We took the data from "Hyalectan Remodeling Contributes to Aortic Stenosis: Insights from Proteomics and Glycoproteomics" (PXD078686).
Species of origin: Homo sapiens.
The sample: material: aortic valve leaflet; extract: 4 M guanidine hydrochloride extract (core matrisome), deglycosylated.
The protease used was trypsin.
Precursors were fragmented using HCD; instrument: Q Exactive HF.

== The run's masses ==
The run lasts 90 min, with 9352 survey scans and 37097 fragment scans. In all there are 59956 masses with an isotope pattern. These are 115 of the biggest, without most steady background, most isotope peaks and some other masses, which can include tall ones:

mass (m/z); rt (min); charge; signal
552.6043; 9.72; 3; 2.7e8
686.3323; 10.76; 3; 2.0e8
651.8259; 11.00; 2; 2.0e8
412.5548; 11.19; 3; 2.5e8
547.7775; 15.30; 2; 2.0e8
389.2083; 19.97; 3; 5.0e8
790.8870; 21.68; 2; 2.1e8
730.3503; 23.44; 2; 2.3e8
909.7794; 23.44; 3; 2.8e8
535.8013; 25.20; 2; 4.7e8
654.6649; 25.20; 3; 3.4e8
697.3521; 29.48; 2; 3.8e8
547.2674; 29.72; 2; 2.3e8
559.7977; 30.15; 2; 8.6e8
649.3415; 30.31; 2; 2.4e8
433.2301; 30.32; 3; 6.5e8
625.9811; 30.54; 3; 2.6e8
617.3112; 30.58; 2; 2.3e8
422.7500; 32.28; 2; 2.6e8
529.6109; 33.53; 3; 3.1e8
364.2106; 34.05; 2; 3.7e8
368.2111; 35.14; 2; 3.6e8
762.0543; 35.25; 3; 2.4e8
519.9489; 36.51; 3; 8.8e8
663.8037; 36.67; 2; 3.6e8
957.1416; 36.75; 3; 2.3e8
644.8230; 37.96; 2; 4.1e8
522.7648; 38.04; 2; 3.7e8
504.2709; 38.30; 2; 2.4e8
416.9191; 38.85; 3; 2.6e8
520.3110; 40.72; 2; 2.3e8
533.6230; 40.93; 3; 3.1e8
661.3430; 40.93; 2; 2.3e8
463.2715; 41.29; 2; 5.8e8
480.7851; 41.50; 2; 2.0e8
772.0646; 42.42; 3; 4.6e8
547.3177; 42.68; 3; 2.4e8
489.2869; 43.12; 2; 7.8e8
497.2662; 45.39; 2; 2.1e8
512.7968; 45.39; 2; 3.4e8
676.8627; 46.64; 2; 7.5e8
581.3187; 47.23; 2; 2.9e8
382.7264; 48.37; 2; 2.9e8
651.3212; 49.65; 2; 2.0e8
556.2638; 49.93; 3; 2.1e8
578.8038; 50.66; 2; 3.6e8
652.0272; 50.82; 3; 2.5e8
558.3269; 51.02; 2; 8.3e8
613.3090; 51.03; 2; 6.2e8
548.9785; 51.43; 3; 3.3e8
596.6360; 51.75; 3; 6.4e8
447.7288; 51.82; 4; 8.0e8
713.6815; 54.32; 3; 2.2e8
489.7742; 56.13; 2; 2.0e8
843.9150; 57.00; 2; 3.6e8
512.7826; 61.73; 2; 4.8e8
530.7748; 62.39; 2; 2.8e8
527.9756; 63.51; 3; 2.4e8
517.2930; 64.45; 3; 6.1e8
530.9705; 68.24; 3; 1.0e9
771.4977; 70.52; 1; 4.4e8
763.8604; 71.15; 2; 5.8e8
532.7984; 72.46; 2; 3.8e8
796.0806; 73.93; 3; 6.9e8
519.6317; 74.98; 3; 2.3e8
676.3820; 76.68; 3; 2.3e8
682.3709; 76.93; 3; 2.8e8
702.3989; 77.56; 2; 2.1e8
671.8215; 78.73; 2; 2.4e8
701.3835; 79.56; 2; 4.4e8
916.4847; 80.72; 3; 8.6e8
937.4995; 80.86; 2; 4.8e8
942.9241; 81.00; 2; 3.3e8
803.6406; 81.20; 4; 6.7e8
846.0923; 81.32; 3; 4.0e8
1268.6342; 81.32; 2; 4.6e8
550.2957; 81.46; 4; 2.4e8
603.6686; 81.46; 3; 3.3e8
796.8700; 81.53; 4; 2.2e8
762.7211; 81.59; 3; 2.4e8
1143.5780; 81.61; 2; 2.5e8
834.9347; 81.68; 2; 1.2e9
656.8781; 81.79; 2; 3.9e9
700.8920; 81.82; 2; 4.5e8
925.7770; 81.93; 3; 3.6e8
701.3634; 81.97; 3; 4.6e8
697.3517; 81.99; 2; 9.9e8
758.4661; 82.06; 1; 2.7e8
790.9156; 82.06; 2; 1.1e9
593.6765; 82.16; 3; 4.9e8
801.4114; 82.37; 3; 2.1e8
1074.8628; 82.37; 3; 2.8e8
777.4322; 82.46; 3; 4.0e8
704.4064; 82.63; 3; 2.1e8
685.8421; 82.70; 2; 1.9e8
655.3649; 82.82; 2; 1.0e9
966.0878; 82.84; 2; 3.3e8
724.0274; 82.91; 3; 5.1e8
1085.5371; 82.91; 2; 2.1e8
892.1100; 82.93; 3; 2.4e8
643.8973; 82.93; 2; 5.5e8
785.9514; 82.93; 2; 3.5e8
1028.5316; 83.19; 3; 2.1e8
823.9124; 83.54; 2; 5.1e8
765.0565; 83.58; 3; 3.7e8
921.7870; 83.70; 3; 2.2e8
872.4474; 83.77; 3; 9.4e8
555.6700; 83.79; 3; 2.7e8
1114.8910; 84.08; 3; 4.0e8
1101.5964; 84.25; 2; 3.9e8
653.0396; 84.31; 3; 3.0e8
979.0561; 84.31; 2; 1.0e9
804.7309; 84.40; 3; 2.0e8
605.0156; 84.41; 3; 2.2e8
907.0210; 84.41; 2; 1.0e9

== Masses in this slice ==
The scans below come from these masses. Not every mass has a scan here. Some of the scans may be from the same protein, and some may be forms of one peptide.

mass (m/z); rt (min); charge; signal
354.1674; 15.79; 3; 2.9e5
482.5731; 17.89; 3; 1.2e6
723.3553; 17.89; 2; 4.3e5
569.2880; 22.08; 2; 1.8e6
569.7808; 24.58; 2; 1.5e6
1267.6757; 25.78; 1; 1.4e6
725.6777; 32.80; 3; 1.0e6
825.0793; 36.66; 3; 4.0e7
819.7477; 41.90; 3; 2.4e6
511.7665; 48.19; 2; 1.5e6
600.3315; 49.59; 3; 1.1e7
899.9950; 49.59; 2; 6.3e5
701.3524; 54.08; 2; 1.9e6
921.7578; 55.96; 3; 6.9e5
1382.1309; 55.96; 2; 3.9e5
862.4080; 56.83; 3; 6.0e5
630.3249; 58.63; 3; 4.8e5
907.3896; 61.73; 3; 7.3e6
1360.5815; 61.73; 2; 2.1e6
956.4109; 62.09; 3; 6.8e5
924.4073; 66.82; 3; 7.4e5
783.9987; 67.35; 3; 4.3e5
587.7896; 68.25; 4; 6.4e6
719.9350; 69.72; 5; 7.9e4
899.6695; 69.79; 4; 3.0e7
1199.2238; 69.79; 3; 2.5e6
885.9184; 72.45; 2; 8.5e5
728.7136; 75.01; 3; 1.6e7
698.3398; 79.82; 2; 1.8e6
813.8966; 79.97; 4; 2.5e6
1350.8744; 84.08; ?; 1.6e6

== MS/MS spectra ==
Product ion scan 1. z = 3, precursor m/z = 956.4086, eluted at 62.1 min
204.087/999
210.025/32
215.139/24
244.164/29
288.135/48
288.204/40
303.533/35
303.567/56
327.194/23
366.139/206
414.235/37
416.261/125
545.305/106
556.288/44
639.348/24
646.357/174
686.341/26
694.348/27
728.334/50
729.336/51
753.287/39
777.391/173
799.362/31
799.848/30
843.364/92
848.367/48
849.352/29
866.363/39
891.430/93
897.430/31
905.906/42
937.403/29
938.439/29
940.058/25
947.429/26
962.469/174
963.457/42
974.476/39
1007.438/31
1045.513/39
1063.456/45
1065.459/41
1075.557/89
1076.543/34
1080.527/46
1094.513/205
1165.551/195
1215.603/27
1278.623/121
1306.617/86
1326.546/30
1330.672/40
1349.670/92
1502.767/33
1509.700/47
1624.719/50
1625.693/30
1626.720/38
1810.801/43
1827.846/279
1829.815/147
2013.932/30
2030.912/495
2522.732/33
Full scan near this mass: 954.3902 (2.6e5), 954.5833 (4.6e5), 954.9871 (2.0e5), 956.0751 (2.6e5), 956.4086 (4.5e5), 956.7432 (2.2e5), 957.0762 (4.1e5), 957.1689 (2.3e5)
Candidate peptides: {"GTFTDC[Carbamidomethyl]ALANMTEQIR with an N-glycan of about 1038 Da, composition not settled, taking the precursor as the M+1 isotope peak": "90%"}
Source protein: Collagen alpha-2(VI) chain (COL6A2, P12110)
Peak annotations: 204.087 is ox HexNAc | 288.135 is b3-H2O | 288.204 is y2 | 366.139 is ox HexHexNAc | 416.261 is y3 | 545.305 is y4 | 646.357 is y5 | 753.287 is b7 | 777.391 is y6 | 799.362 is Y3^3 | 848.367 is b8-H2O | 866.363 is b8 | 891.430 is y7 | 937.403 is b9 | 962.469 is y8 | 1075.557 is y9 | 1306.617 is y11 | 1827.846 is Y0 | 2030.912 is Y1

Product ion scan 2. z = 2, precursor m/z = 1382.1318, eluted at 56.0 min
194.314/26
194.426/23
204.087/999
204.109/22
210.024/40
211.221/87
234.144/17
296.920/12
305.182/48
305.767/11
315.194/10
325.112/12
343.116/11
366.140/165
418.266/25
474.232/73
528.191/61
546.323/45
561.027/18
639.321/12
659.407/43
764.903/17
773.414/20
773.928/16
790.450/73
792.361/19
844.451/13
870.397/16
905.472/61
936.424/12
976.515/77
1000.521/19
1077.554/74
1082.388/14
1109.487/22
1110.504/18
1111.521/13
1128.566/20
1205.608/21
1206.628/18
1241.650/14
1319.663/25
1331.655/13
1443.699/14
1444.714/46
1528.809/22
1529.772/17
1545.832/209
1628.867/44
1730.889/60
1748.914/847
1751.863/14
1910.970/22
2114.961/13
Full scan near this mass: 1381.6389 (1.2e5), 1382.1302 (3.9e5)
Candidate peptides: {"ILN[Glycan:HexNAc2Hex5]QTADMLQLASK as its M+1 isotope": "90%"}
Source protein: Angiopoietin-related protein 2 (ANGPTL2, Q9UKU9)
Peak annotations: 204.087 is ox HexNAc | 234.144 is y2 | 305.182 is y3 | 366.140 is ox HexHexNAc | 418.266 is y4 | 528.191 is ox Hex2HexNAc | 546.323 is y5 | 659.407 is y6 | 773.414 is y7-NH3 | 790.450 is y7 | 870.397 is b8-NH3 | 905.472 is y8 | 976.515 is y9 | 1000.521 is b9 | 1077.554 is y10 | 1128.566 is b10 | 1205.608 is y11 | 1241.650 is b11 | 1319.663 is y12 | 1545.832 is Y0 | 1748.914 is Y1

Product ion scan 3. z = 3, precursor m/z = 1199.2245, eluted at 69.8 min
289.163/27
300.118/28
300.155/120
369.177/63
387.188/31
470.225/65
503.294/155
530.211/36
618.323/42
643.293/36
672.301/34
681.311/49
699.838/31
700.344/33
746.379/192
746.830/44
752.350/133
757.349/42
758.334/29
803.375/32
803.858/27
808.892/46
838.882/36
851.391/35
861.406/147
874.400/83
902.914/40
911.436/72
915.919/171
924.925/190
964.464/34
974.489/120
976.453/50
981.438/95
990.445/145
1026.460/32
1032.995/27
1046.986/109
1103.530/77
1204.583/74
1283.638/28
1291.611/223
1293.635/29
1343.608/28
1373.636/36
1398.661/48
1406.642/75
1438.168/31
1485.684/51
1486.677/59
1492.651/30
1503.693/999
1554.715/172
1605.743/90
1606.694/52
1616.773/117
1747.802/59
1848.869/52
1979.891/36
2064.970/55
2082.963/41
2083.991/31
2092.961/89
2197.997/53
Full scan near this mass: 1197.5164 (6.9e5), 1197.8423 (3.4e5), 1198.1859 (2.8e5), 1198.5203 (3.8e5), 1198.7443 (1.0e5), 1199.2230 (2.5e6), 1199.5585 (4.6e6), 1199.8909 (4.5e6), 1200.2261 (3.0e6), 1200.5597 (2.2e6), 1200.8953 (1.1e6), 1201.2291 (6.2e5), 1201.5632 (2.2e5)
Candidate peptides: {"DIASTPHELYRN[Deamidated]DYATMLPDSTEIDQDTINR": "85%", "DIASTPHELYR[Deamidated]NDYATMLPDSTEIDQDTINR": "15%"}
The peaks do not settle the modification site.
Source protein: Collagen alpha-2(VI) chain (COL6A2, P12110)
Peak annotations for the leading candidate: 289.163 is y2 | 300.118 is internal-PDS | 300.155 is b3 | 369.177 is b4-H2O | 387.188 is b4 | 470.225 is b5-H2O | 503.294 is y4 | 530.211 is internal-PDSTE | 618.323 is y5 | 643.293 is internal-PDSTEI | 699.838 is b12^2 | 700.344 is b12^2+i | 746.379 is y6 | 752.350 is y13^2 | 757.349 is b13^2 | 808.892 is y14^2 | 838.882 is b14^2 | 851.391 is b8 | 861.406 is y7 | 874.400 is b15^2 | 915.919 is b16-H2O^2 | 924.925 is b16^2 | 974.489 is y8 | 981.438 is b17-H2O^2 | 990.445 is b17^2 | 1046.986 is b18^2 | 1103.530 is y9 | 1204.583 is y10 | 1283.638 is b11 | 1291.611 is y11 | 1398.661 is b12 | 1406.642 is y12 | 1485.684 is y13-H2O | 1486.677 is y13-NH3 | 1503.693 is y13 | 1554.715 is y26^2 | 1616.773 is y14 | 1747.802 is b15 | 1979.891 is b17 | 2064.970 is y18-H2O | 2082.963 is y18 | 2092.961 is b18 | 2197.997 is y19

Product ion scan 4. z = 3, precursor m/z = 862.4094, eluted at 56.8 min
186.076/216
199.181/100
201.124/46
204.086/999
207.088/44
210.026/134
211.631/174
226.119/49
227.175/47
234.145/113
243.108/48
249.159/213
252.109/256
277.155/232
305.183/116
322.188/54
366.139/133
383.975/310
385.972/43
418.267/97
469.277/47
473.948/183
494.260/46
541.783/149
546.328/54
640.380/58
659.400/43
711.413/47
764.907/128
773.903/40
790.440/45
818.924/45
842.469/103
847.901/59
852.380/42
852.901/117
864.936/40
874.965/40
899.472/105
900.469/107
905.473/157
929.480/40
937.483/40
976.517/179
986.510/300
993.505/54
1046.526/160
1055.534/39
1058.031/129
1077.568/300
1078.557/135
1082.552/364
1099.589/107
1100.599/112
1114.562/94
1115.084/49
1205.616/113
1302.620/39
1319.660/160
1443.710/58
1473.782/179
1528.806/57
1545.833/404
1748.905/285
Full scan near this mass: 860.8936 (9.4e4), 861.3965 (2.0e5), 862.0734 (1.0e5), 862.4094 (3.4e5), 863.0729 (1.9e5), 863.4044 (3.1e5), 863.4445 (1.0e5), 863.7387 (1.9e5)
Candidate peptides: {"ILNQTADMLQLASK, glycosylated (about 1038 Da of glycan, composition uncertain), taking the precursor as the M+1 isotope peak": "90%"}
Source protein: Angiopoietin-related protein 2 (ANGPTL2, Q9UKU9)
Peak annotations: 186.076 is ox HexNAc-H2O | 199.181 is a2 | 201.124 is y4-NH3^2 | 204.086 is ox HexNAc | 227.175 is b2 | 234.145 is y2 | 243.108 is internal-NQ | 305.183 is y3 | 366.139 is ox HexHexNAc | 418.267 is y4 | 469.277 is b4 | 546.328 is y5 | 659.400 is y6 | 790.440 is y7 | 874.965 is Y1^2 | 905.473 is y8 | 976.517 is y9 | 1077.568 is y10 | 1205.616 is y11 | 1302.620 is y12-NH3 | 1319.660 is y12 | 1545.833 is Y0 | 1748.905 is Y1

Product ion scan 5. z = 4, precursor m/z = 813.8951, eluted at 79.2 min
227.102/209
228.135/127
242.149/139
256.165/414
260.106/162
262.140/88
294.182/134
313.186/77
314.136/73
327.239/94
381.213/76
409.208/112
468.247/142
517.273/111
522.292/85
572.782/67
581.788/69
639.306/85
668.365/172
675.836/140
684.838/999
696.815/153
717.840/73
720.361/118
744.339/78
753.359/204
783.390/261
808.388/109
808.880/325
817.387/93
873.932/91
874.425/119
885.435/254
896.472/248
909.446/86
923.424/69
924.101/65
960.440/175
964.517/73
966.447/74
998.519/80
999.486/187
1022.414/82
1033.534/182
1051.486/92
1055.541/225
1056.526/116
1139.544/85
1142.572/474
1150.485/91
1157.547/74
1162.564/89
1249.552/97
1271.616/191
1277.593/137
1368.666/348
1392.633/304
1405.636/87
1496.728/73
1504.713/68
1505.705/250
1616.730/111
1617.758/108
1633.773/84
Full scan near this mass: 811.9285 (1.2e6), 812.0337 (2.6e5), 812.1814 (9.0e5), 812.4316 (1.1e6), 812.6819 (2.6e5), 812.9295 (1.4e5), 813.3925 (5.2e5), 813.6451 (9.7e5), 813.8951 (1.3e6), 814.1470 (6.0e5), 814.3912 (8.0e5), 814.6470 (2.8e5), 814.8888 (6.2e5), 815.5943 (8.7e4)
Candidate peptides: {"VGVVQYSHEGTFEAIQ[Ammonia-loss]LDDERIDSLSSFK": "35%", "anything else": "65%"}
Source protein: Collagen alpha-2(VI) chain (COL6A2, P12110), if the peptide is right
Peak annotations: 256.165 is b3 | 294.182 is y2 | 381.213 is y3 | 468.247 is y4 | 668.365 is y6 | 744.339 is b14-NH3^2 | 783.390 is y7 | 896.472 is y8 | 924.101 is y24^3 | 999.486 is b9 | 1056.526 is b10 | 1139.544 is b11-H2O | 1157.547 is b11 | 1504.713 is b14 | 1617.758 is y14-H2O

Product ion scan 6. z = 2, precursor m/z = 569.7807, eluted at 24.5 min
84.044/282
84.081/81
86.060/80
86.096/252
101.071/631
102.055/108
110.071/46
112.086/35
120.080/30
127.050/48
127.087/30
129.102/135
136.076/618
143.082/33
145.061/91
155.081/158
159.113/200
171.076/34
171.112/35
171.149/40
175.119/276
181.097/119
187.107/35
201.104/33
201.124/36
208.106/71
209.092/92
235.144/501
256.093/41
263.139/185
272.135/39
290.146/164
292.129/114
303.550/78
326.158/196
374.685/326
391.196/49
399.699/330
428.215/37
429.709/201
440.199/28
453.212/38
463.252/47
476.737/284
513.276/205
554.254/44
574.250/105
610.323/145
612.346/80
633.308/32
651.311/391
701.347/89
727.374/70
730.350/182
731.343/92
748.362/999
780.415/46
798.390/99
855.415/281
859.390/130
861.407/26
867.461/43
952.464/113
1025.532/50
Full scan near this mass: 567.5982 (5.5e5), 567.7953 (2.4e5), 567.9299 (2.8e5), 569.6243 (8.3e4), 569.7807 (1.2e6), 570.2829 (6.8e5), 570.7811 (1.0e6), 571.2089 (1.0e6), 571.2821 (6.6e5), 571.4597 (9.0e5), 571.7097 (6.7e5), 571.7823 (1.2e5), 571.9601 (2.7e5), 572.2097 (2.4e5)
Candidate peptides: {"VYQPPTYN[Deamidated]R": "98%"}
Source protein: Angiopoietin-related protein 2 (ANGPTL2, Q9UKU9)
Peak annotations: 84.044 is imm Q-NH3 | 101.071 is imm Q | 112.086 is imm R-NH3 | 136.076 is imm Y | 175.119 is y1 | 235.144 is a2 | 263.139 is b2 | 272.135 is y2-H2O | 290.146 is y2 | 292.129 is internal-YQ | 326.158 is y5^2 | 374.685 is y6^2 | 391.196 is b3 | 429.709 is y7-H2O^2 | 453.212 is y3 | 554.254 is y4 | 574.250 is internal-PPTYN[Deamidated] | 651.311 is y5 | 730.350 is y6-H2O | 748.362 is y6 | 859.390 is y7-NH3

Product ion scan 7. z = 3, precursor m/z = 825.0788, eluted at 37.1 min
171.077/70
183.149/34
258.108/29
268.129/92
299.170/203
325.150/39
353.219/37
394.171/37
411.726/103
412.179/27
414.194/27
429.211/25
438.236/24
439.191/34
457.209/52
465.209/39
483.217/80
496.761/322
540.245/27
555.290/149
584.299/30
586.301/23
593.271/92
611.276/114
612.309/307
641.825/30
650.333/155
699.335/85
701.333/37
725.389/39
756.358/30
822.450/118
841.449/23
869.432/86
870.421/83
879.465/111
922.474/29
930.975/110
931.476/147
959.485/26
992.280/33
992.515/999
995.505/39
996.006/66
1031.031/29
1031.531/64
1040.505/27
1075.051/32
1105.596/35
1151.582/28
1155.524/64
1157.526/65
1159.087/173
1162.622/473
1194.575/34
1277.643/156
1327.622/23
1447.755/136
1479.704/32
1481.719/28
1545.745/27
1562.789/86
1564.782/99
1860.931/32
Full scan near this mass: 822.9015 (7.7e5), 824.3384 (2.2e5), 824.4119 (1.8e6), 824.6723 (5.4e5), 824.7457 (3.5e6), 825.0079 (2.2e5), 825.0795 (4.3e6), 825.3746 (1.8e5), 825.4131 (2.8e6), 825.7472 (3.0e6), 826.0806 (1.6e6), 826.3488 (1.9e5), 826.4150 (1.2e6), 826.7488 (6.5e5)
Candidate peptides: unknown

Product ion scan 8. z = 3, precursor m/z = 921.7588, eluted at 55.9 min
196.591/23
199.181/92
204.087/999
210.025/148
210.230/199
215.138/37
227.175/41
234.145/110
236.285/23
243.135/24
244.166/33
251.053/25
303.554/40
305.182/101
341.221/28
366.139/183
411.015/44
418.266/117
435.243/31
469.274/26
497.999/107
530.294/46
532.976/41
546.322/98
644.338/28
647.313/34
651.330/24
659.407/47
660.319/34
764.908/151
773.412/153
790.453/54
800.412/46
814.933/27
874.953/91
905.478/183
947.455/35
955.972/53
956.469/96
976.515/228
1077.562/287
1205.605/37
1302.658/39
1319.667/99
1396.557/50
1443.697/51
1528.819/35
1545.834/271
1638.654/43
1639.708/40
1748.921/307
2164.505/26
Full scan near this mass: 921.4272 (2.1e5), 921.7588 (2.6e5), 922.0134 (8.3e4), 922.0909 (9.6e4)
Candidate peptides: {"ILN[Glycan:HexNAc2Hex5]QTADMLQLASK as its M+1 isotope": "90%"}
Source protein: Angiopoietin-related protein 2 (ANGPTL2, Q9UKU9)
Peak annotations: 199.181 is a2 | 204.087 is ox HexNAc | 227.175 is b2 | 234.145 is y2 | 305.182 is y3 | 341.221 is b3 | 366.139 is ox HexHexNAc | 418.266 is y4 | 469.274 is b4 | 546.322 is y5 | 651.330 is y12-H2O^2 | 659.407 is y6 | 773.412 is y7-NH3 | 790.453 is y7 | 874.953 is Y1^2 | 905.478 is y8 | 976.515 is y9 | 1077.562 is y10 | 1205.605 is y11 | 1319.667 is y12 | 1545.834 is Y0 | 1748.921 is Y1

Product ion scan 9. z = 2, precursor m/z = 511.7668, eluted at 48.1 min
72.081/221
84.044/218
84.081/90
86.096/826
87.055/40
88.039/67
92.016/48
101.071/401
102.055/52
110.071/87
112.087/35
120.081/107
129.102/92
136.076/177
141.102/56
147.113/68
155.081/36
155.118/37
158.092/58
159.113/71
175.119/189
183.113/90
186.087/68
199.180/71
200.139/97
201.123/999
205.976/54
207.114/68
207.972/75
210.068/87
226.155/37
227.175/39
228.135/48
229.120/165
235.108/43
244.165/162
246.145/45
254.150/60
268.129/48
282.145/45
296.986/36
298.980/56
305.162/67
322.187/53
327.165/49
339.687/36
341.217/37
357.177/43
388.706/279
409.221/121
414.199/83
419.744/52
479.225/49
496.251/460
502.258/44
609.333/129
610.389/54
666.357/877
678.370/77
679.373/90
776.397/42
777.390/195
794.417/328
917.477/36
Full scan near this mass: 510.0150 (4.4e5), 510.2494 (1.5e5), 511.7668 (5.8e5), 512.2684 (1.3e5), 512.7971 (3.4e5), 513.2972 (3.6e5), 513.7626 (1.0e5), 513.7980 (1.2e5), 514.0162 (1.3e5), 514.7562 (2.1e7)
Candidate peptides: {"N[Deamidated]LQGISSFR": "99%"}
Source protein: Collagen alpha-2(VI) chain (COL6A2, P12110)
Peak annotations: 84.044 is imm Q-NH3 | 86.096 is imm L/I | 88.039 is a1 | 101.071 is imm Q | 112.087 is imm R-NH3 | 120.081 is imm F | 158.092 is y1-NH3 | 175.119 is y1 | 186.087 is internal-QG | 201.123 is a2 | 207.114 is internal-SF-CO | 229.120 is b2 | 235.108 is internal-SF | 305.162 is y2-NH3 | 322.187 is y2 | 357.177 is b3 | 388.706 is y7-H2O^2 | 409.221 is y3 | 414.199 is b4 | 479.225 is y4-NH3 | 496.251 is y4 | 609.333 is y5 | 666.357 is y6 | 776.397 is y7-H2O | 777.390 is y7-NH3 | 794.417 is y7

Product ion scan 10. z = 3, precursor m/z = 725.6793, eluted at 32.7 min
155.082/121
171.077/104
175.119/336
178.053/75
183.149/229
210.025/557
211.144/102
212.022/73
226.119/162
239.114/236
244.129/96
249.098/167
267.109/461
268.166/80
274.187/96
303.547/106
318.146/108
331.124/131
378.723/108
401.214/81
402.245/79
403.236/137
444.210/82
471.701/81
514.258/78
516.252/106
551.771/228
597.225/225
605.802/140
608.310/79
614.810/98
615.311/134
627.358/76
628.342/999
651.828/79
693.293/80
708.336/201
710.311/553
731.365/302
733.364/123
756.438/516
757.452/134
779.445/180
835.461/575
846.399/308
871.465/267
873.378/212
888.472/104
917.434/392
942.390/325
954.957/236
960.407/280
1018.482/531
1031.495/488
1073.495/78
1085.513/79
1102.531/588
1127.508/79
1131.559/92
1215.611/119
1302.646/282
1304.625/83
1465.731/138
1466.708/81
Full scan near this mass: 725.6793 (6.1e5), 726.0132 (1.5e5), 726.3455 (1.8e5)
Candidate peptides: {"HESENLYSIAC[Carbamidomethyl]DKPQ[Deamidated]QVR": "70%", "HESENLYSIAC[Carbamidomethyl]DKPQQ[Deamidated]VR": "30%"}
The peaks do not settle the modification site.
Source protein: Collagen alpha-2(VI) chain (COL6A2, P12110)
Peak annotations for the leading candidate: 175.119 is y1 | 239.114 is a2 | 244.129 is internal-DK | 249.098 is b2-H2O | 267.109 is b2 | 274.187 is y2 | 331.124 is internal-SEN | 378.723 is y6^2 | 402.245 is y3 | 444.210 is internal-SENL | 471.701 is b8-H2O^2 | 514.258 is y4-NH3 | 516.252 is y8^2 | 551.771 is y9^2 | 597.225 is b5 | 608.310 is y10^2 | 628.342 is y5 | 651.828 is y11^2 | 693.293 is b6-NH3 | 710.311 is b6 | 733.364 is y12^2 | 756.438 is y6 | 871.465 is y7 | 873.378 is b7 | 942.390 is b8-H2O | 954.957 is y16^2 | 960.407 is b8 | 1031.495 is y8 | 1073.495 is b9 | 1085.513 is y9-NH3 | 1102.531 is y9 | 1127.508 is b10-NH3 | 1215.611 is y10 | 1302.646 is y11

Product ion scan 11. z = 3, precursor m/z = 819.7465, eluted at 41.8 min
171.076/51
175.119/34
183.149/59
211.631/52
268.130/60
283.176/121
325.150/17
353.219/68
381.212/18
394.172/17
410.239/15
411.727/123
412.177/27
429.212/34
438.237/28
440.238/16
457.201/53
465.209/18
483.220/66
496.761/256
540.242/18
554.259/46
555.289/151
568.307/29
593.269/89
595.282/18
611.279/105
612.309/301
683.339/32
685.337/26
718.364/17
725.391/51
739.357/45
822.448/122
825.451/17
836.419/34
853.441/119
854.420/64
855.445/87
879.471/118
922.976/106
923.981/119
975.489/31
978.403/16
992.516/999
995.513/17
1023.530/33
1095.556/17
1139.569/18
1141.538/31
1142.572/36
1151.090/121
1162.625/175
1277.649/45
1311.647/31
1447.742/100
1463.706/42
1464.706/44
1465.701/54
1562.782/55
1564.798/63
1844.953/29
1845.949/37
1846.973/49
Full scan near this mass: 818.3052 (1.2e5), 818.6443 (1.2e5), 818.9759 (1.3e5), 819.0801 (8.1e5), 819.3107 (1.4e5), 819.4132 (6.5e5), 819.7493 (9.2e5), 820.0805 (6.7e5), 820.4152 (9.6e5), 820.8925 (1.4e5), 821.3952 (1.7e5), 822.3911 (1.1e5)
Candidate peptides: {"GARGPTGKPGPKGTSGGDGPP[Oxidation]GPPGER": "20%", "GARGPTGKPGP[Oxidation]KGTSGGDGPPGPPGER": "15%", "anything else": "65%"}
The peaks do not settle the modification site.
Source protein: Collagen alpha-1(XI) chain (COL11A1, P12107), if the peptide is right
Peak annotations for the leading candidate: 175.119 is y1 | 283.176 is internal-GKP | 325.150 is internal-GPP[Oxidation]G | 411.727 is b9^2 | 440.238 is b10^2 | 555.289 is y5 | 595.282 is y6-NH3 | 612.309 is y6 | 725.391 is b8 | 822.448 is b9 | 879.471 is b10 | 1463.706 is y16-H2O | 1464.706 is y16-H2O+i | 1465.701 is y16-H2O+2i | 1845.949 is b21

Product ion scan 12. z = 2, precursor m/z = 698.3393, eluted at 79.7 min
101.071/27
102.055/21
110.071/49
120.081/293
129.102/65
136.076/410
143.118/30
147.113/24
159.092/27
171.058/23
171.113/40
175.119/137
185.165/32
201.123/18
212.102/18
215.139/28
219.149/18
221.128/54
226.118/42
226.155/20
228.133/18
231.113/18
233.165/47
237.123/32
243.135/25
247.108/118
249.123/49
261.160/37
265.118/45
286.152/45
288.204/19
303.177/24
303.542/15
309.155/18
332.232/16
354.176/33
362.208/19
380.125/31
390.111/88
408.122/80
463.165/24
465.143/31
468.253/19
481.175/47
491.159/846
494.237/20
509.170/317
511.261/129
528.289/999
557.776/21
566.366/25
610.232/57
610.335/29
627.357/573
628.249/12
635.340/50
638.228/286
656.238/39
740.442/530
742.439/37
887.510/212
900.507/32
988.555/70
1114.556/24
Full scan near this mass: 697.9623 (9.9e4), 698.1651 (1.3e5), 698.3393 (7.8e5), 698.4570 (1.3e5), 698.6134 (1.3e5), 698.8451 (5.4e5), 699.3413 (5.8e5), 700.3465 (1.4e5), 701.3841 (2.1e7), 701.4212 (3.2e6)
Candidate peptides: {"C[Pyro-carbamidomethyl]TYTFIVPQQR": "70%", "anything else": "30%"}
Source protein: Angiopoietin-related protein 2 (ANGPTL2, Q9UKU9), if the peptide is right
Peak annotations: 101.071 is imm Q | 120.081 is imm F | 136.076 is imm Y | 175.119 is y1 | 221.128 is internal-TF-CO | 226.118 is internal-PQ | 231.113 is internal-TF-H2O | 233.165 is internal-FI-CO | 237.123 is internal-TY-CO | 247.108 is internal-TY-H2O | 249.123 is internal-TF | 261.160 is internal-FI | 265.118 is internal-TY | 286.152 is y2-NH3 | 303.177 is y2 | 354.176 is internal-PQQ | 362.208 is y6-NH3^2 | 380.125 is a3 | 390.111 is b3-H2O | 408.122 is b3 | 481.175 is a4 | 491.159 is b4-H2O | 509.170 is b4 | 511.261 is y4-NH3 | 528.289 is y4 | 610.335 is y5-NH3 | 627.357 is y5 | 638.228 is b5-H2O | 656.238 is b5 | 740.442 is y6 | 887.510 is y7 | 988.555 is y8

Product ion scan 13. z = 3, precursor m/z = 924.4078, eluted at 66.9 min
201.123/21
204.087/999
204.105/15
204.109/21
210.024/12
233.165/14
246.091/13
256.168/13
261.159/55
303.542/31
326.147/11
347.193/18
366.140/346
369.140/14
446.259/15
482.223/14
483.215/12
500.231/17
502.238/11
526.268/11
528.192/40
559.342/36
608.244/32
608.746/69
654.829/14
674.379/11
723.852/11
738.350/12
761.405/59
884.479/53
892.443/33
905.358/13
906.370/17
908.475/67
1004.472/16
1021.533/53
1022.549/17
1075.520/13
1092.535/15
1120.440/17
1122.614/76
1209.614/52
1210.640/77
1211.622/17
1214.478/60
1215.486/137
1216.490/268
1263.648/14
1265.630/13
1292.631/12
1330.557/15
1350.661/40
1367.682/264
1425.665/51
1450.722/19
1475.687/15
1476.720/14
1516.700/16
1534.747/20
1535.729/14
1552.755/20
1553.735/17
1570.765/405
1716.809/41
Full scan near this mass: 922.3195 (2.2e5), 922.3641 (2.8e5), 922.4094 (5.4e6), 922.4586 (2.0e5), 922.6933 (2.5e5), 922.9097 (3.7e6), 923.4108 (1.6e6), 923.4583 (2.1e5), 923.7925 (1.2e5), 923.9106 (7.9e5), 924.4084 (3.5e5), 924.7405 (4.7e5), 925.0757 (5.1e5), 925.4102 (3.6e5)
Candidate peptides: {"N[Glycan:HexNAc3Hex4Fuc1]MTLFSDLVAEK": "90%"}
Source protein: Collagen alpha-2(VI) chain (COL6A2, P12110)
Peak annotations: 204.087 is ox HexNAc | 233.165 is internal-LF-CO | 246.091 is b2 | 261.159 is internal-LF | 347.193 is y3 | 366.140 is ox HexHexNAc | 446.259 is y4 | 528.192 is ox Hex2HexNAc | 559.342 is y5 | 674.379 is y6 | 761.405 is y7 | 908.475 is y8 | 1004.472 is b9-NH3 | 1075.520 is b10-NH3 | 1092.535 is b10 | 1122.614 is y10 | 1367.682 is Y0 | 1570.765 is Y1 | 1716.809 is Y1+Fuc

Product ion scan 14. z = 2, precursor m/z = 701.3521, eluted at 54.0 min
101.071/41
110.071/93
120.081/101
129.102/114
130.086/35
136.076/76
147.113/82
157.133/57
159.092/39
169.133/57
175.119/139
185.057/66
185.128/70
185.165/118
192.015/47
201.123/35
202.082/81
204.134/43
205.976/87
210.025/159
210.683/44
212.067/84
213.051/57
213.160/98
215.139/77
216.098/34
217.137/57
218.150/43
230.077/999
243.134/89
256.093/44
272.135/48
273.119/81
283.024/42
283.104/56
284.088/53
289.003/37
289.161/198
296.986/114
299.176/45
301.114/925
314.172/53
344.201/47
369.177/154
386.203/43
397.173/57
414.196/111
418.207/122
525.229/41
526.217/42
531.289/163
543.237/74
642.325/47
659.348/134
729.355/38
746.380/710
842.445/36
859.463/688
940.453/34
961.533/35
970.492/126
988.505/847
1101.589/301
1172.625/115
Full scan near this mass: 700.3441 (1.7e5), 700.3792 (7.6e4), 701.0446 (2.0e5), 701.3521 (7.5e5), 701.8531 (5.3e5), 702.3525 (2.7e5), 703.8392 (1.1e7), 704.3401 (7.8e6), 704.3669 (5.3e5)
Candidate peptides: {"DNALELSQLENR": "99%"}
Source protein: Angiopoietin-related protein 2 (ANGPTL2, Q9UKU9)
Peak annotations: 101.071 is imm Q | 157.133 is internal-AL-CO | 175.119 is y1 | 185.128 is internal-AL | 201.123 is internal-LS | 202.082 is a2 | 212.067 is b2-H2O | 213.051 is b2-NH3 | 215.139 is internal-LE-CO | 216.098 is internal-SQ | 230.077 is b2 | 243.134 is internal-LE | 272.135 is y2-NH3 | 273.119 is a3 | 283.104 is b3-H2O | 284.088 is b3-NH3 | 289.161 is y2 | 301.114 is b3 | 314.172 is internal-ALE | 386.203 is a4 | 397.173 is b4-NH3 | 414.196 is b4 | 418.207 is y3 | 525.229 is b5-H2O | 526.217 is b5-NH3 | 531.289 is y4 | 543.237 is b5 | 642.325 is y5-NH3 | 659.348 is y5 | 729.355 is y6-NH3 | 746.380 is y6 | 859.463 is y7 | 970.492 is y8-H2O | 988.505 is y8 | 1101.589 is y9 | 1172.625 is y10

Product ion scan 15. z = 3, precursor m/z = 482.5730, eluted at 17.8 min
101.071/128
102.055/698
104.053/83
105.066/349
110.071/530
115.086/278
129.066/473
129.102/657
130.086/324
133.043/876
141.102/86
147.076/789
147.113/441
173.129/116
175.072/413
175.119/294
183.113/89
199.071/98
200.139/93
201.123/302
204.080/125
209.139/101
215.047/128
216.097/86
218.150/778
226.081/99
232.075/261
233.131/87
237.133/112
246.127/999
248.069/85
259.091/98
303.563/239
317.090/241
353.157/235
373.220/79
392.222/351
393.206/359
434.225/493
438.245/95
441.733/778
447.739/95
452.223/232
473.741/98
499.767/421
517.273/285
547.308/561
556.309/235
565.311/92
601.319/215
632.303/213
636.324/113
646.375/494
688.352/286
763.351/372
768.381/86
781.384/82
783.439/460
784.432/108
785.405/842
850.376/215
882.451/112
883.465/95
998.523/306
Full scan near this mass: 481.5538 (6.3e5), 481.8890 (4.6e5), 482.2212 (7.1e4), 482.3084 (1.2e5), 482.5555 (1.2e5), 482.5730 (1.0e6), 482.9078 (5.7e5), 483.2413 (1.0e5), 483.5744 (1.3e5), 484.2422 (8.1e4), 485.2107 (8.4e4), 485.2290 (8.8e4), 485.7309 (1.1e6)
Candidate peptides: {"SSC[Carbamidomethyl]ISQHVISEAK": "99%"}
Source protein: Latent-transforming growth factor beta-binding protein 4 (LTBP4, Q8N2S1)
Peak annotations: 101.071 is imm Q | 102.055 is imm E | 110.071 is imm H | 129.102 is y1-H2O | 130.086 is y1-NH3 | 133.043 is imm C(cam) | 147.076 is a2 | 147.113 is y1 | 175.072 is b2 | 200.139 is y2-H2O | 201.123 is y2-NH3 | 218.150 is y2 | 317.090 is b3-H2O | 353.157 is internal-SQH | 392.222 is y7^2 | 434.225 is y4 | 447.739 is y8-NH3^2 | 452.223 is internal-SQHV | 499.767 is y9^2 | 547.308 is y5 | 556.309 is y10^2 | 636.324 is y11^2 | 646.375 is y6 | 783.439 is y7 | 998.523 is y9

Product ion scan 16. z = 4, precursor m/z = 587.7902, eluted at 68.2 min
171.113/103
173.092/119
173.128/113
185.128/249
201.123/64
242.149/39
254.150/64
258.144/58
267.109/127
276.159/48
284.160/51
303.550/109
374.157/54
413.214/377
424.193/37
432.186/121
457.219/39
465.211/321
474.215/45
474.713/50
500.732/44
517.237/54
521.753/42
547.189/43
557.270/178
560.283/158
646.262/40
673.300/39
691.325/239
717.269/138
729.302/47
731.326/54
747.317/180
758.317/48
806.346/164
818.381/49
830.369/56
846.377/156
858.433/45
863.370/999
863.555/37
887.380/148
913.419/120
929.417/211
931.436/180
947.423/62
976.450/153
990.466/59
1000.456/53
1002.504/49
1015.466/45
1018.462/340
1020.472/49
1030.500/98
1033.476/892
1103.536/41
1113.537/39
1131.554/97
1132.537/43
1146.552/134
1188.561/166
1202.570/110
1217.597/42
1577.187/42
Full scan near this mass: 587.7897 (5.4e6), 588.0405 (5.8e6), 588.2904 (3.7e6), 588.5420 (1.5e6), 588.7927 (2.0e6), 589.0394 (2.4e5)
Candidate peptides: {"ALC[Carbamidomethyl]DRDVTVTAIGIGDMFHEK": "99%"}
Source protein: Collagen alpha-2(VI) chain (COL6A2, P12110)
Peak annotations: 171.113 is internal-IG | 173.092 is internal-TA | 173.128 is internal-VT-CO | 185.128 is b2 | 201.123 is internal-VT | 242.149 is internal-AIG | 258.144 is y2-H2O | 267.109 is internal-HE | 276.159 is y2 | 413.214 is y3 | 432.186 is y7^2 | 457.219 is b8-H2O^2 | 517.237 is y9^2 | 547.189 is internal-C[Carbamidomethyl]DRD | 557.270 is b10-H2O^2 | 560.283 is y4 | 673.300 is y5-H2O | 691.325 is y5 | 731.326 is b6 | 806.346 is y6 | 830.369 is b7 | 858.433 is y16-NH3^2 | 863.370 is y7 | 913.419 is b8-H2O | 931.436 is b8 | 976.450 is y8 | 1002.504 is y18^2 | 1015.466 is y9-H2O | 1030.500 is b9 | 1033.476 is y9 | 1113.537 is b10-H2O | 1131.554 is b10 | 1146.552 is y10 | 1202.570 is b11 | 1217.597 is y11

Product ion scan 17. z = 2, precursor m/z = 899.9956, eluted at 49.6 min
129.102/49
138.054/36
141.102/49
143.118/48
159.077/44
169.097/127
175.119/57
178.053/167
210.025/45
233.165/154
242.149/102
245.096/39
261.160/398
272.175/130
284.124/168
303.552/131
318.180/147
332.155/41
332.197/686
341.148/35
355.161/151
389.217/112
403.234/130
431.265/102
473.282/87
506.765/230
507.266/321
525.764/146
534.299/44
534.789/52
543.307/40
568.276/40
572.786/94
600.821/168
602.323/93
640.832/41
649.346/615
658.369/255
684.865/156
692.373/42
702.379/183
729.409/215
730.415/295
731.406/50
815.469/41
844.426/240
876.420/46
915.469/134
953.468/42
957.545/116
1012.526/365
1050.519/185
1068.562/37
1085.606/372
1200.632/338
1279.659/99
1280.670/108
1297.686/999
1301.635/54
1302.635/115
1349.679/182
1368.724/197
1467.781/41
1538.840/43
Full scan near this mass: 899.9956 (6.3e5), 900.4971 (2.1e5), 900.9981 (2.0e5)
Candidate peptides: {"LFAVAPN[Deamidated]QNLKEQGLR": "99%"}
Source protein: Collagen alpha-2(VI) chain (COL6A2, P12110)
Peak annotations: 141.102 is internal-AP-CO | 169.097 is internal-AP | 175.119 is y1 | 233.165 is a2 | 242.149 is internal-AVA | 261.160 is b2 | 284.124 is internal-APN[Deamidated] | 318.180 is internal-FAV | 332.197 is b3 | 341.148 is internal-PN[Deamidated]Q | 389.217 is internal-FAVA | 431.265 is b4 | 473.282 is y4 | 534.299 is y9-H2O^2 | 534.789 is y9-NH3^2 | 543.307 is y9^2 | 568.276 is internal-PN[Deamidated]QNL | 600.821 is y10^2 | 602.323 is y5 | 640.832 is y11-NH3^2 | 649.346 is y11^2 | 684.865 is y12^2 | 730.415 is y6 | 957.545 is y8 | 1085.606 is y9 | 1200.632 is y10 | 1280.670 is y11-NH3 | 1297.686 is y11 | 1368.724 is y12 | 1467.781 is y13 | 1538.840 is y14

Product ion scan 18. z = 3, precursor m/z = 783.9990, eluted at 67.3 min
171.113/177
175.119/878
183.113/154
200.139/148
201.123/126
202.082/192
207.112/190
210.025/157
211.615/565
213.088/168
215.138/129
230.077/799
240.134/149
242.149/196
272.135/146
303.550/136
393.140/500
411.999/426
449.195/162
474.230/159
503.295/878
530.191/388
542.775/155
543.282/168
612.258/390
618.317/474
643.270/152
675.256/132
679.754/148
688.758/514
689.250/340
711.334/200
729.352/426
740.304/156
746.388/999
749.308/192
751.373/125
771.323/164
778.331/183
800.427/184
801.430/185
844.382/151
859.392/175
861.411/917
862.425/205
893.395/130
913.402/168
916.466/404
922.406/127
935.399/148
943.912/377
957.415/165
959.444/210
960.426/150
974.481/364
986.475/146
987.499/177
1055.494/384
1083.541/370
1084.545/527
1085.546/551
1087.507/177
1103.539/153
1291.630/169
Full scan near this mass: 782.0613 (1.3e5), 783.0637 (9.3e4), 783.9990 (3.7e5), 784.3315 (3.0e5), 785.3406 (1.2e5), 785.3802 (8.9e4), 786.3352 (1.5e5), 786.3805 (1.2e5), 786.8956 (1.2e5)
Relative to scan 3, this peptide measures about 1245.68 Da lighter. Recurring here: scan 3's y4, y5, y6, y7, y8, y9 and y11.
Candidate peptides: {"NDYATMLPDSTEIDQDTINR with a calcium ion in place of two protons (+37.947 Da) (unlocalised)": "90%"}
Source protein: Collagen alpha-2(VI) chain (COL6A2, P12110)
Peak annotations: 175.119 is y1 | 202.082 is a2 | 215.138 is internal-TI | 230.077 is b2 | 272.135 is y2-NH3 | 393.140 is b3 | 503.295 is y4 | 618.317 is y5 | 729.352 is y6-NH3 | 746.388 is y6 | 771.323 is y13^2 | 778.331 is precursor-NH3^3 | 844.382 is y7-NH3 | 861.411 is y7 | 893.395 is y15^2 | 935.399 is y16-NH3^2 | 943.912 is y16^2 | 974.481 is y8 | 1103.539 is y9 | 1291.630 is y11

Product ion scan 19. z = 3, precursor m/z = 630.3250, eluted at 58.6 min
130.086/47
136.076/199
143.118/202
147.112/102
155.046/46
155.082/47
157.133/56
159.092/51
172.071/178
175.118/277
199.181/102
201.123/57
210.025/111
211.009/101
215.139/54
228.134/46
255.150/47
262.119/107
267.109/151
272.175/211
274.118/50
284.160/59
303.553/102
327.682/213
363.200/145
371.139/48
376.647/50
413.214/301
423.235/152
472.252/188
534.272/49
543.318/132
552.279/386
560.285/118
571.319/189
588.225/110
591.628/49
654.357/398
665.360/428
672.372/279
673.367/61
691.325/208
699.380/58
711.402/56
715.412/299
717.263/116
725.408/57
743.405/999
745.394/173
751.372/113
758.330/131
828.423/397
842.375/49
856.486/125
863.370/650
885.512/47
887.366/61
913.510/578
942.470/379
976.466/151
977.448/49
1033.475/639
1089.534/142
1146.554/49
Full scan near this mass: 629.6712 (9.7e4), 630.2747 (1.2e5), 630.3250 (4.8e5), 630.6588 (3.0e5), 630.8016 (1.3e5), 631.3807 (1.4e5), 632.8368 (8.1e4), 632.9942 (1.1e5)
Relative to scan 16, the neutral mass is about 459.18 Da lighter. Recurring here: scan 16's y3, y4, y5, y7, y8, y9 and y10. Shifted by that mass: scan 16's b8 to 472.252 (b4 here), b9 to 571.319 (b5 here), b10 to 672.372 (b6 here), b11 to 743.405 (b7 here).
Candidate peptides: {"RDVTVTAIGIGDMFHEK": "99%"}
Source protein: Collagen alpha-2(VI) chain (COL6A2, P12110)
Peak annotations: 130.086 is y1-NH3 | 147.112 is y1 | 201.123 is internal-VT | 228.134 is internal-GIG | 267.109 is internal-HE | 327.682 is b6-H2O^2 | 363.200 is b7-H2O^2 | 413.214 is y3 | 472.252 is b4 | 560.285 is y4 | 571.319 is b5 | 654.357 is b6-H2O | 672.372 is b6 | 691.325 is y5 | 715.412 is a7 | 743.405 is b7 | 751.372 is y14-NH3^2 | 856.486 is b8 | 863.370 is y7 | 885.512 is a9 | 913.510 is b9 | 976.466 is y8 | 1033.475 is y9 | 1146.554 is y10

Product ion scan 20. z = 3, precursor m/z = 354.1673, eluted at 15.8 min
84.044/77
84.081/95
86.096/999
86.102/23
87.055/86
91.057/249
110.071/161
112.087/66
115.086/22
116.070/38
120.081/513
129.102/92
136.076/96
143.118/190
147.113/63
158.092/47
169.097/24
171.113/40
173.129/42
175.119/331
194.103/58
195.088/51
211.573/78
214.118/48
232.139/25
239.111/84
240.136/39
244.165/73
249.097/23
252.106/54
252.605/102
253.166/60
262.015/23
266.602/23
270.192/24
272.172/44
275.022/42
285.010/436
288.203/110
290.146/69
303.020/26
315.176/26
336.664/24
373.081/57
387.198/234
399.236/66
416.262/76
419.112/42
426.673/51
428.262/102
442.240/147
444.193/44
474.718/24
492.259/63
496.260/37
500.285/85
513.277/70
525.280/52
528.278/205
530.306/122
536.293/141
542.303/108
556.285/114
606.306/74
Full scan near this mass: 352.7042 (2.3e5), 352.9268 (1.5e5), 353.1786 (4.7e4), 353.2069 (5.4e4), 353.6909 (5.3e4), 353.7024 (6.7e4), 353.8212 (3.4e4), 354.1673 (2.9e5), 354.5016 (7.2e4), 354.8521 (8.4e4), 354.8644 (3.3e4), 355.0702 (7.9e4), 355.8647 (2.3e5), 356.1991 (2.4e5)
Candidate peptides: {"[Acetyl]-M[Oxidation]SHLFDPR": "70%", "anything else": "30%"}
Source protein: Forkhead box protein L1 (FOXL1, Q12952), if the peptide is right
Peak annotations: 86.096 is imm L/I | 110.071 is imm H | 112.087 is imm R-NH3 | 120.081 is imm F | 158.092 is y1-NH3 | 175.119 is y1 | 194.103 is y3^2 | 272.172 is y2 | 315.176 is y5-H2O^2 | 387.198 is y3

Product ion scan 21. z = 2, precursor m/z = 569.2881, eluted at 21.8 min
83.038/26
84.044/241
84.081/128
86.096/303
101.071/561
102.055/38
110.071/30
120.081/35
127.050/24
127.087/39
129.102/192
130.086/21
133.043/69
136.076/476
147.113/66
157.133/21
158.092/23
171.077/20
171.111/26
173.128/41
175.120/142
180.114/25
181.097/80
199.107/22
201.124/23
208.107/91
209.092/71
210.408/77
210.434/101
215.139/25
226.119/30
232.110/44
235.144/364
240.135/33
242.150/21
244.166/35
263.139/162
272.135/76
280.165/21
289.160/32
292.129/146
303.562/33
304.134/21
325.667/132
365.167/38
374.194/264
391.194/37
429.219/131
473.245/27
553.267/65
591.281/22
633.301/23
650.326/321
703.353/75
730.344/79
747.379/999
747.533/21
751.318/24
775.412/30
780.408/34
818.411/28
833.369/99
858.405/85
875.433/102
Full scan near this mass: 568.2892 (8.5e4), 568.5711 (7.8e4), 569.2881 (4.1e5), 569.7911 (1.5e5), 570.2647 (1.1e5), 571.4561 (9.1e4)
Compared with scan 6, this peptide measures about 0.99 Da lighter. The peaks in common include scan 6's b2, b3 and y1. Moved by the same mass, divided by the ion's charge: scan 6's y2 to 289.160, y4 to 553.267, y5 to 650.326, y5^2 to 325.667, y6 to 747.379.
Candidate peptides: {"VYQPPTYNR": "99%"}
Source protein: Angiopoietin-related protein 2 (ANGPTL2, Q9UKU9)
Peak annotations: 84.044 is imm Q-NH3 | 101.071 is imm Q | 136.076 is imm Y | 158.092 is y1-NH3 | 171.111 is internal-PT-CO | 175.120 is y1 | 181.097 is internal-PT-H2O | 199.107 is internal-PT | 226.119 is internal-QP | 235.144 is a2 | 263.139 is b2 | 272.135 is y2-NH3 | 289.160 is y2 | 292.129 is internal-YQ | 325.667 is y5^2 | 374.194 is y6^2 | 391.194 is b3 | 429.219 is y7-H2O^2 | 553.267 is y4 | 633.301 is y5-NH3 | 650.326 is y5 | 730.344 is y6-NH3 | 747.379 is y6 | 858.405 is y7-NH3 | 875.433 is y7

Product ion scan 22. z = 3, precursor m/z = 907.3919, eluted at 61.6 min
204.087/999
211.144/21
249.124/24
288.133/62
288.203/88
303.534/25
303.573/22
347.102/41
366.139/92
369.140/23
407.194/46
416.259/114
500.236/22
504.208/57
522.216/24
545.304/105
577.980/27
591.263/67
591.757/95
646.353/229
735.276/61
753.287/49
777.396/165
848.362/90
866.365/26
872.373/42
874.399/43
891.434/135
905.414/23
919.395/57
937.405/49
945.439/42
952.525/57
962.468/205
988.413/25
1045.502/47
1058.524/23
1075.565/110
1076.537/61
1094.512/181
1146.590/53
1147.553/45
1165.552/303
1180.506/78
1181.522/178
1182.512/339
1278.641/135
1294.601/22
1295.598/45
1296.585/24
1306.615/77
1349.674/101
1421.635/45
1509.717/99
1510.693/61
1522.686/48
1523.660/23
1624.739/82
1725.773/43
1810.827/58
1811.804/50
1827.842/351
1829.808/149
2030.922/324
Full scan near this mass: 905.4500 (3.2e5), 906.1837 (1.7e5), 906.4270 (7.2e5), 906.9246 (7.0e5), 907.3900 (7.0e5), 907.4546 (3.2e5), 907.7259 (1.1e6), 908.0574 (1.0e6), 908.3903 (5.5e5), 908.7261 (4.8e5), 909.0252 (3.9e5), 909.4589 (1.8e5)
Candidate peptides: {"GTFTDC[Carbamidomethyl]ALAN[Glycan:HexNAc2Hex3]MTEQIR": "90%"}
Source protein: Collagen alpha-2(VI) chain (COL6A2, P12110)
Peak annotations: 204.087 is ox HexNAc | 249.124 is internal-TF | 288.133 is b3-H2O | 288.203 is y2 | 347.102 is internal-DC[Carbamidomethyl]A | 366.139 is ox HexHexNAc | 407.194 is b4 | 416.259 is y3 | 504.208 is b5-H2O | 522.216 is b5 | 545.304 is y4 | 646.353 is y5 | 735.276 is b7-H2O | 753.287 is b7 | 777.396 is y6 | 848.362 is b8-H2O | 866.365 is b8 | 874.399 is y7-NH3 | 891.434 is y7 | 919.395 is b9-H2O | 937.405 is b9 | 945.439 is y8-NH3 | 962.468 is y8 | 1058.524 is y9-NH3 | 1075.565 is y9 | 1146.590 is y10 | 1182.512 is b11 | 1306.615 is y11 | 1421.635 is y12 | 1522.686 is y13 | 1827.842 is Y0 | 2030.922 is Y1

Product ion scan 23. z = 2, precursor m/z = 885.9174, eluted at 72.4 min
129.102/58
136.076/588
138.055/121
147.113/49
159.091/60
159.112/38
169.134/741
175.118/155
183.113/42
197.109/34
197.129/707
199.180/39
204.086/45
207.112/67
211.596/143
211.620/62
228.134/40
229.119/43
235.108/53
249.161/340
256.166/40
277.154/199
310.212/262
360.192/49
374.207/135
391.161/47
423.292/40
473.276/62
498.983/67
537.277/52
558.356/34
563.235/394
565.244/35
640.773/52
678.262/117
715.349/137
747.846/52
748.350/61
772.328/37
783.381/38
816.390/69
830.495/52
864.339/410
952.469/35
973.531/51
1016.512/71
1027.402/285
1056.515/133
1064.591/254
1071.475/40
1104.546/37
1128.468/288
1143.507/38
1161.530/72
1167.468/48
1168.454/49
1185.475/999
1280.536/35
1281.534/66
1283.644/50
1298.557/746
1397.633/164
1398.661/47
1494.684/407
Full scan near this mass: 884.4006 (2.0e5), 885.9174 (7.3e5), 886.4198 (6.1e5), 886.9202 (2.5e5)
Candidate peptides: {"IYPVLGTYWDNC[Carbamidomethyl]NR": "99%"}
Source protein: Tubulointerstitial nephritis antigen-like (TINAGL1, Q9GZM7)
Peak annotations: 136.076 is imm Y | 159.091 is imm W | 169.134 is internal-PV-CO | 175.118 is y1 | 197.129 is internal-PV | 249.161 is a2 | 277.154 is b2 | 310.212 is internal-PVL | 360.192 is internal-YPV | 374.207 is b3 | 473.276 is b4 | 563.235 is y4 | 640.773 is y10-H2O^2 | 678.262 is y5 | 747.846 is y12^2 | 748.350 is y12^2+i | 864.339 is y6 | 1027.402 is y7 | 1167.468 is y9-H2O | 1168.454 is y9-NH3 | 1185.475 is y9 | 1280.536 is y10-H2O | 1281.534 is y10-NH3 | 1298.557 is y10 | 1397.633 is y11 | 1494.684 is y12

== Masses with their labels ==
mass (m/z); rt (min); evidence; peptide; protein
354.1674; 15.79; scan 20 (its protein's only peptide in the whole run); [Acetyl]-M[Oxidation]SHLFDPR (uncertain); FOXL1, if the peptide is right (rests on one peptide)
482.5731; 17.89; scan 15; SSC[Carbamidomethyl]ISQHVISEAK; LTBP4
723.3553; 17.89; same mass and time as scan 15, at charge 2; SSC[Carbamidomethyl]ISQHVISEAK; LTBP4
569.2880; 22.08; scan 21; VYQPPTYNR; ANGPTL2
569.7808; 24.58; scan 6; VYQPPTYN[Deamidated]R; ANGPTL2
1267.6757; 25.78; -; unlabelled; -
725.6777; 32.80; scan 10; HESENLYSIAC[Carbamidomethyl]DKPQ[Deamidated]QVR (site uncertain); COL6A2
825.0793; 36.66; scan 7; unlabelled; -
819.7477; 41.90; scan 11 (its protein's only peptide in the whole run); GARGPTGKPGPKGTSGGDGPP[Oxidation]GPPGER (only a guess); COL11A1, if the peptide is right (rests on one peptide)
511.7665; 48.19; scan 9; N[Deamidated]LQGISSFR; COL6A2
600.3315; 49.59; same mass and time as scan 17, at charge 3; LFAVAPN[Deamidated]QNLKEQGLR; COL6A2
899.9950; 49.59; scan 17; LFAVAPN[Deamidated]QNLKEQGLR; COL6A2
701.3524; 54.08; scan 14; DNALELSQLENR; ANGPTL2
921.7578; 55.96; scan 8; ILN[Glycan:HexNAc2Hex5]QTADMLQLASK as its M+1 isotope; ANGPTL2
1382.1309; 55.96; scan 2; ILN[Glycan:HexNAc2Hex5]QTADMLQLASK as its M+1 isotope; ANGPTL2
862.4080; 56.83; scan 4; ILNQTADMLQLASK with an N-glycan of about 1038 Da, composition not settled, taking the precursor as the M+1 isotope peak; ANGPTL2
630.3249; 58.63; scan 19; RDVTVTAIGIGDMFHEK; COL6A2
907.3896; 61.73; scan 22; GTFTDC[Carbamidomethyl]ALAN[Glycan:HexNAc2Hex3]MTEQIR; COL6A2
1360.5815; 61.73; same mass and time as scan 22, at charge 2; GTFTDC[Carbamidomethyl]ALAN[Glycan:HexNAc2Hex3]MTEQIR; COL6A2
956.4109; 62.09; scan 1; GTFTDC[Carbamidomethyl]ALANMTEQIR with an N-glycan of about 1038 Da, composition not settled, taking the precursor as the M+1 isotope peak; COL6A2
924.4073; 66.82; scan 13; N[Glycan:HexNAc3Hex4Fuc1]MTLFSDLVAEK; COL6A2
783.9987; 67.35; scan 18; NDYATMLPDSTEIDQDTINR, carrying a calcium ion in place of two protons (+37.947 Da) at an undetermined site; COL6A2
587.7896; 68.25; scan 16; ALC[Carbamidomethyl]DRDVTVTAIGIGDMFHEK; COL6A2
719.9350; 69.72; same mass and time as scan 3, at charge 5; DIASTPHELYRN[Deamidated]DYATMLPDSTEIDQDTINR (site uncertain); COL6A2
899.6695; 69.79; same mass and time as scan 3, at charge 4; DIASTPHELYRN[Deamidated]DYATMLPDSTEIDQDTINR (site uncertain); COL6A2
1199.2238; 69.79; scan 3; DIASTPHELYRN[Deamidated]DYATMLPDSTEIDQDTINR (site uncertain); COL6A2
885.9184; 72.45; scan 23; IYPVLGTYWDNC[Carbamidomethyl]NR; TINAGL1
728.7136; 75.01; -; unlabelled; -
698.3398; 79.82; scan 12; C[Pyro-carbamidomethyl]TYTFIVPQQR (uncertain); ANGPTL2, if the peptide is right
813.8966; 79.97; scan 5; VGVVQYSHEGTFEAIQ[Ammonia-loss]LDDERIDSLSSFK (only a guess); COL6A2, if the peptide is right
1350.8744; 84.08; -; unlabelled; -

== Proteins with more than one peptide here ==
- Scans 1, 3, 9, 10, 13, 16, 17, 18, 19 and 22: 9 peptides of Collagen alpha-2(VI) chain (COL6A2, P12110). These scans cover residues 121-129, 131-146, 187-233 and 746-796 of its 1019 residues. Scan 5 may belong here too.
- Scans 2, 4, 6, 8, 14 and 21: 3 peptides of Angiopoietin-related protein 2 (ANGPTL2, Q9UKU9). These scans cover residues 150-175 and 224-232 of its 493 residues. Scan 12 may belong here too.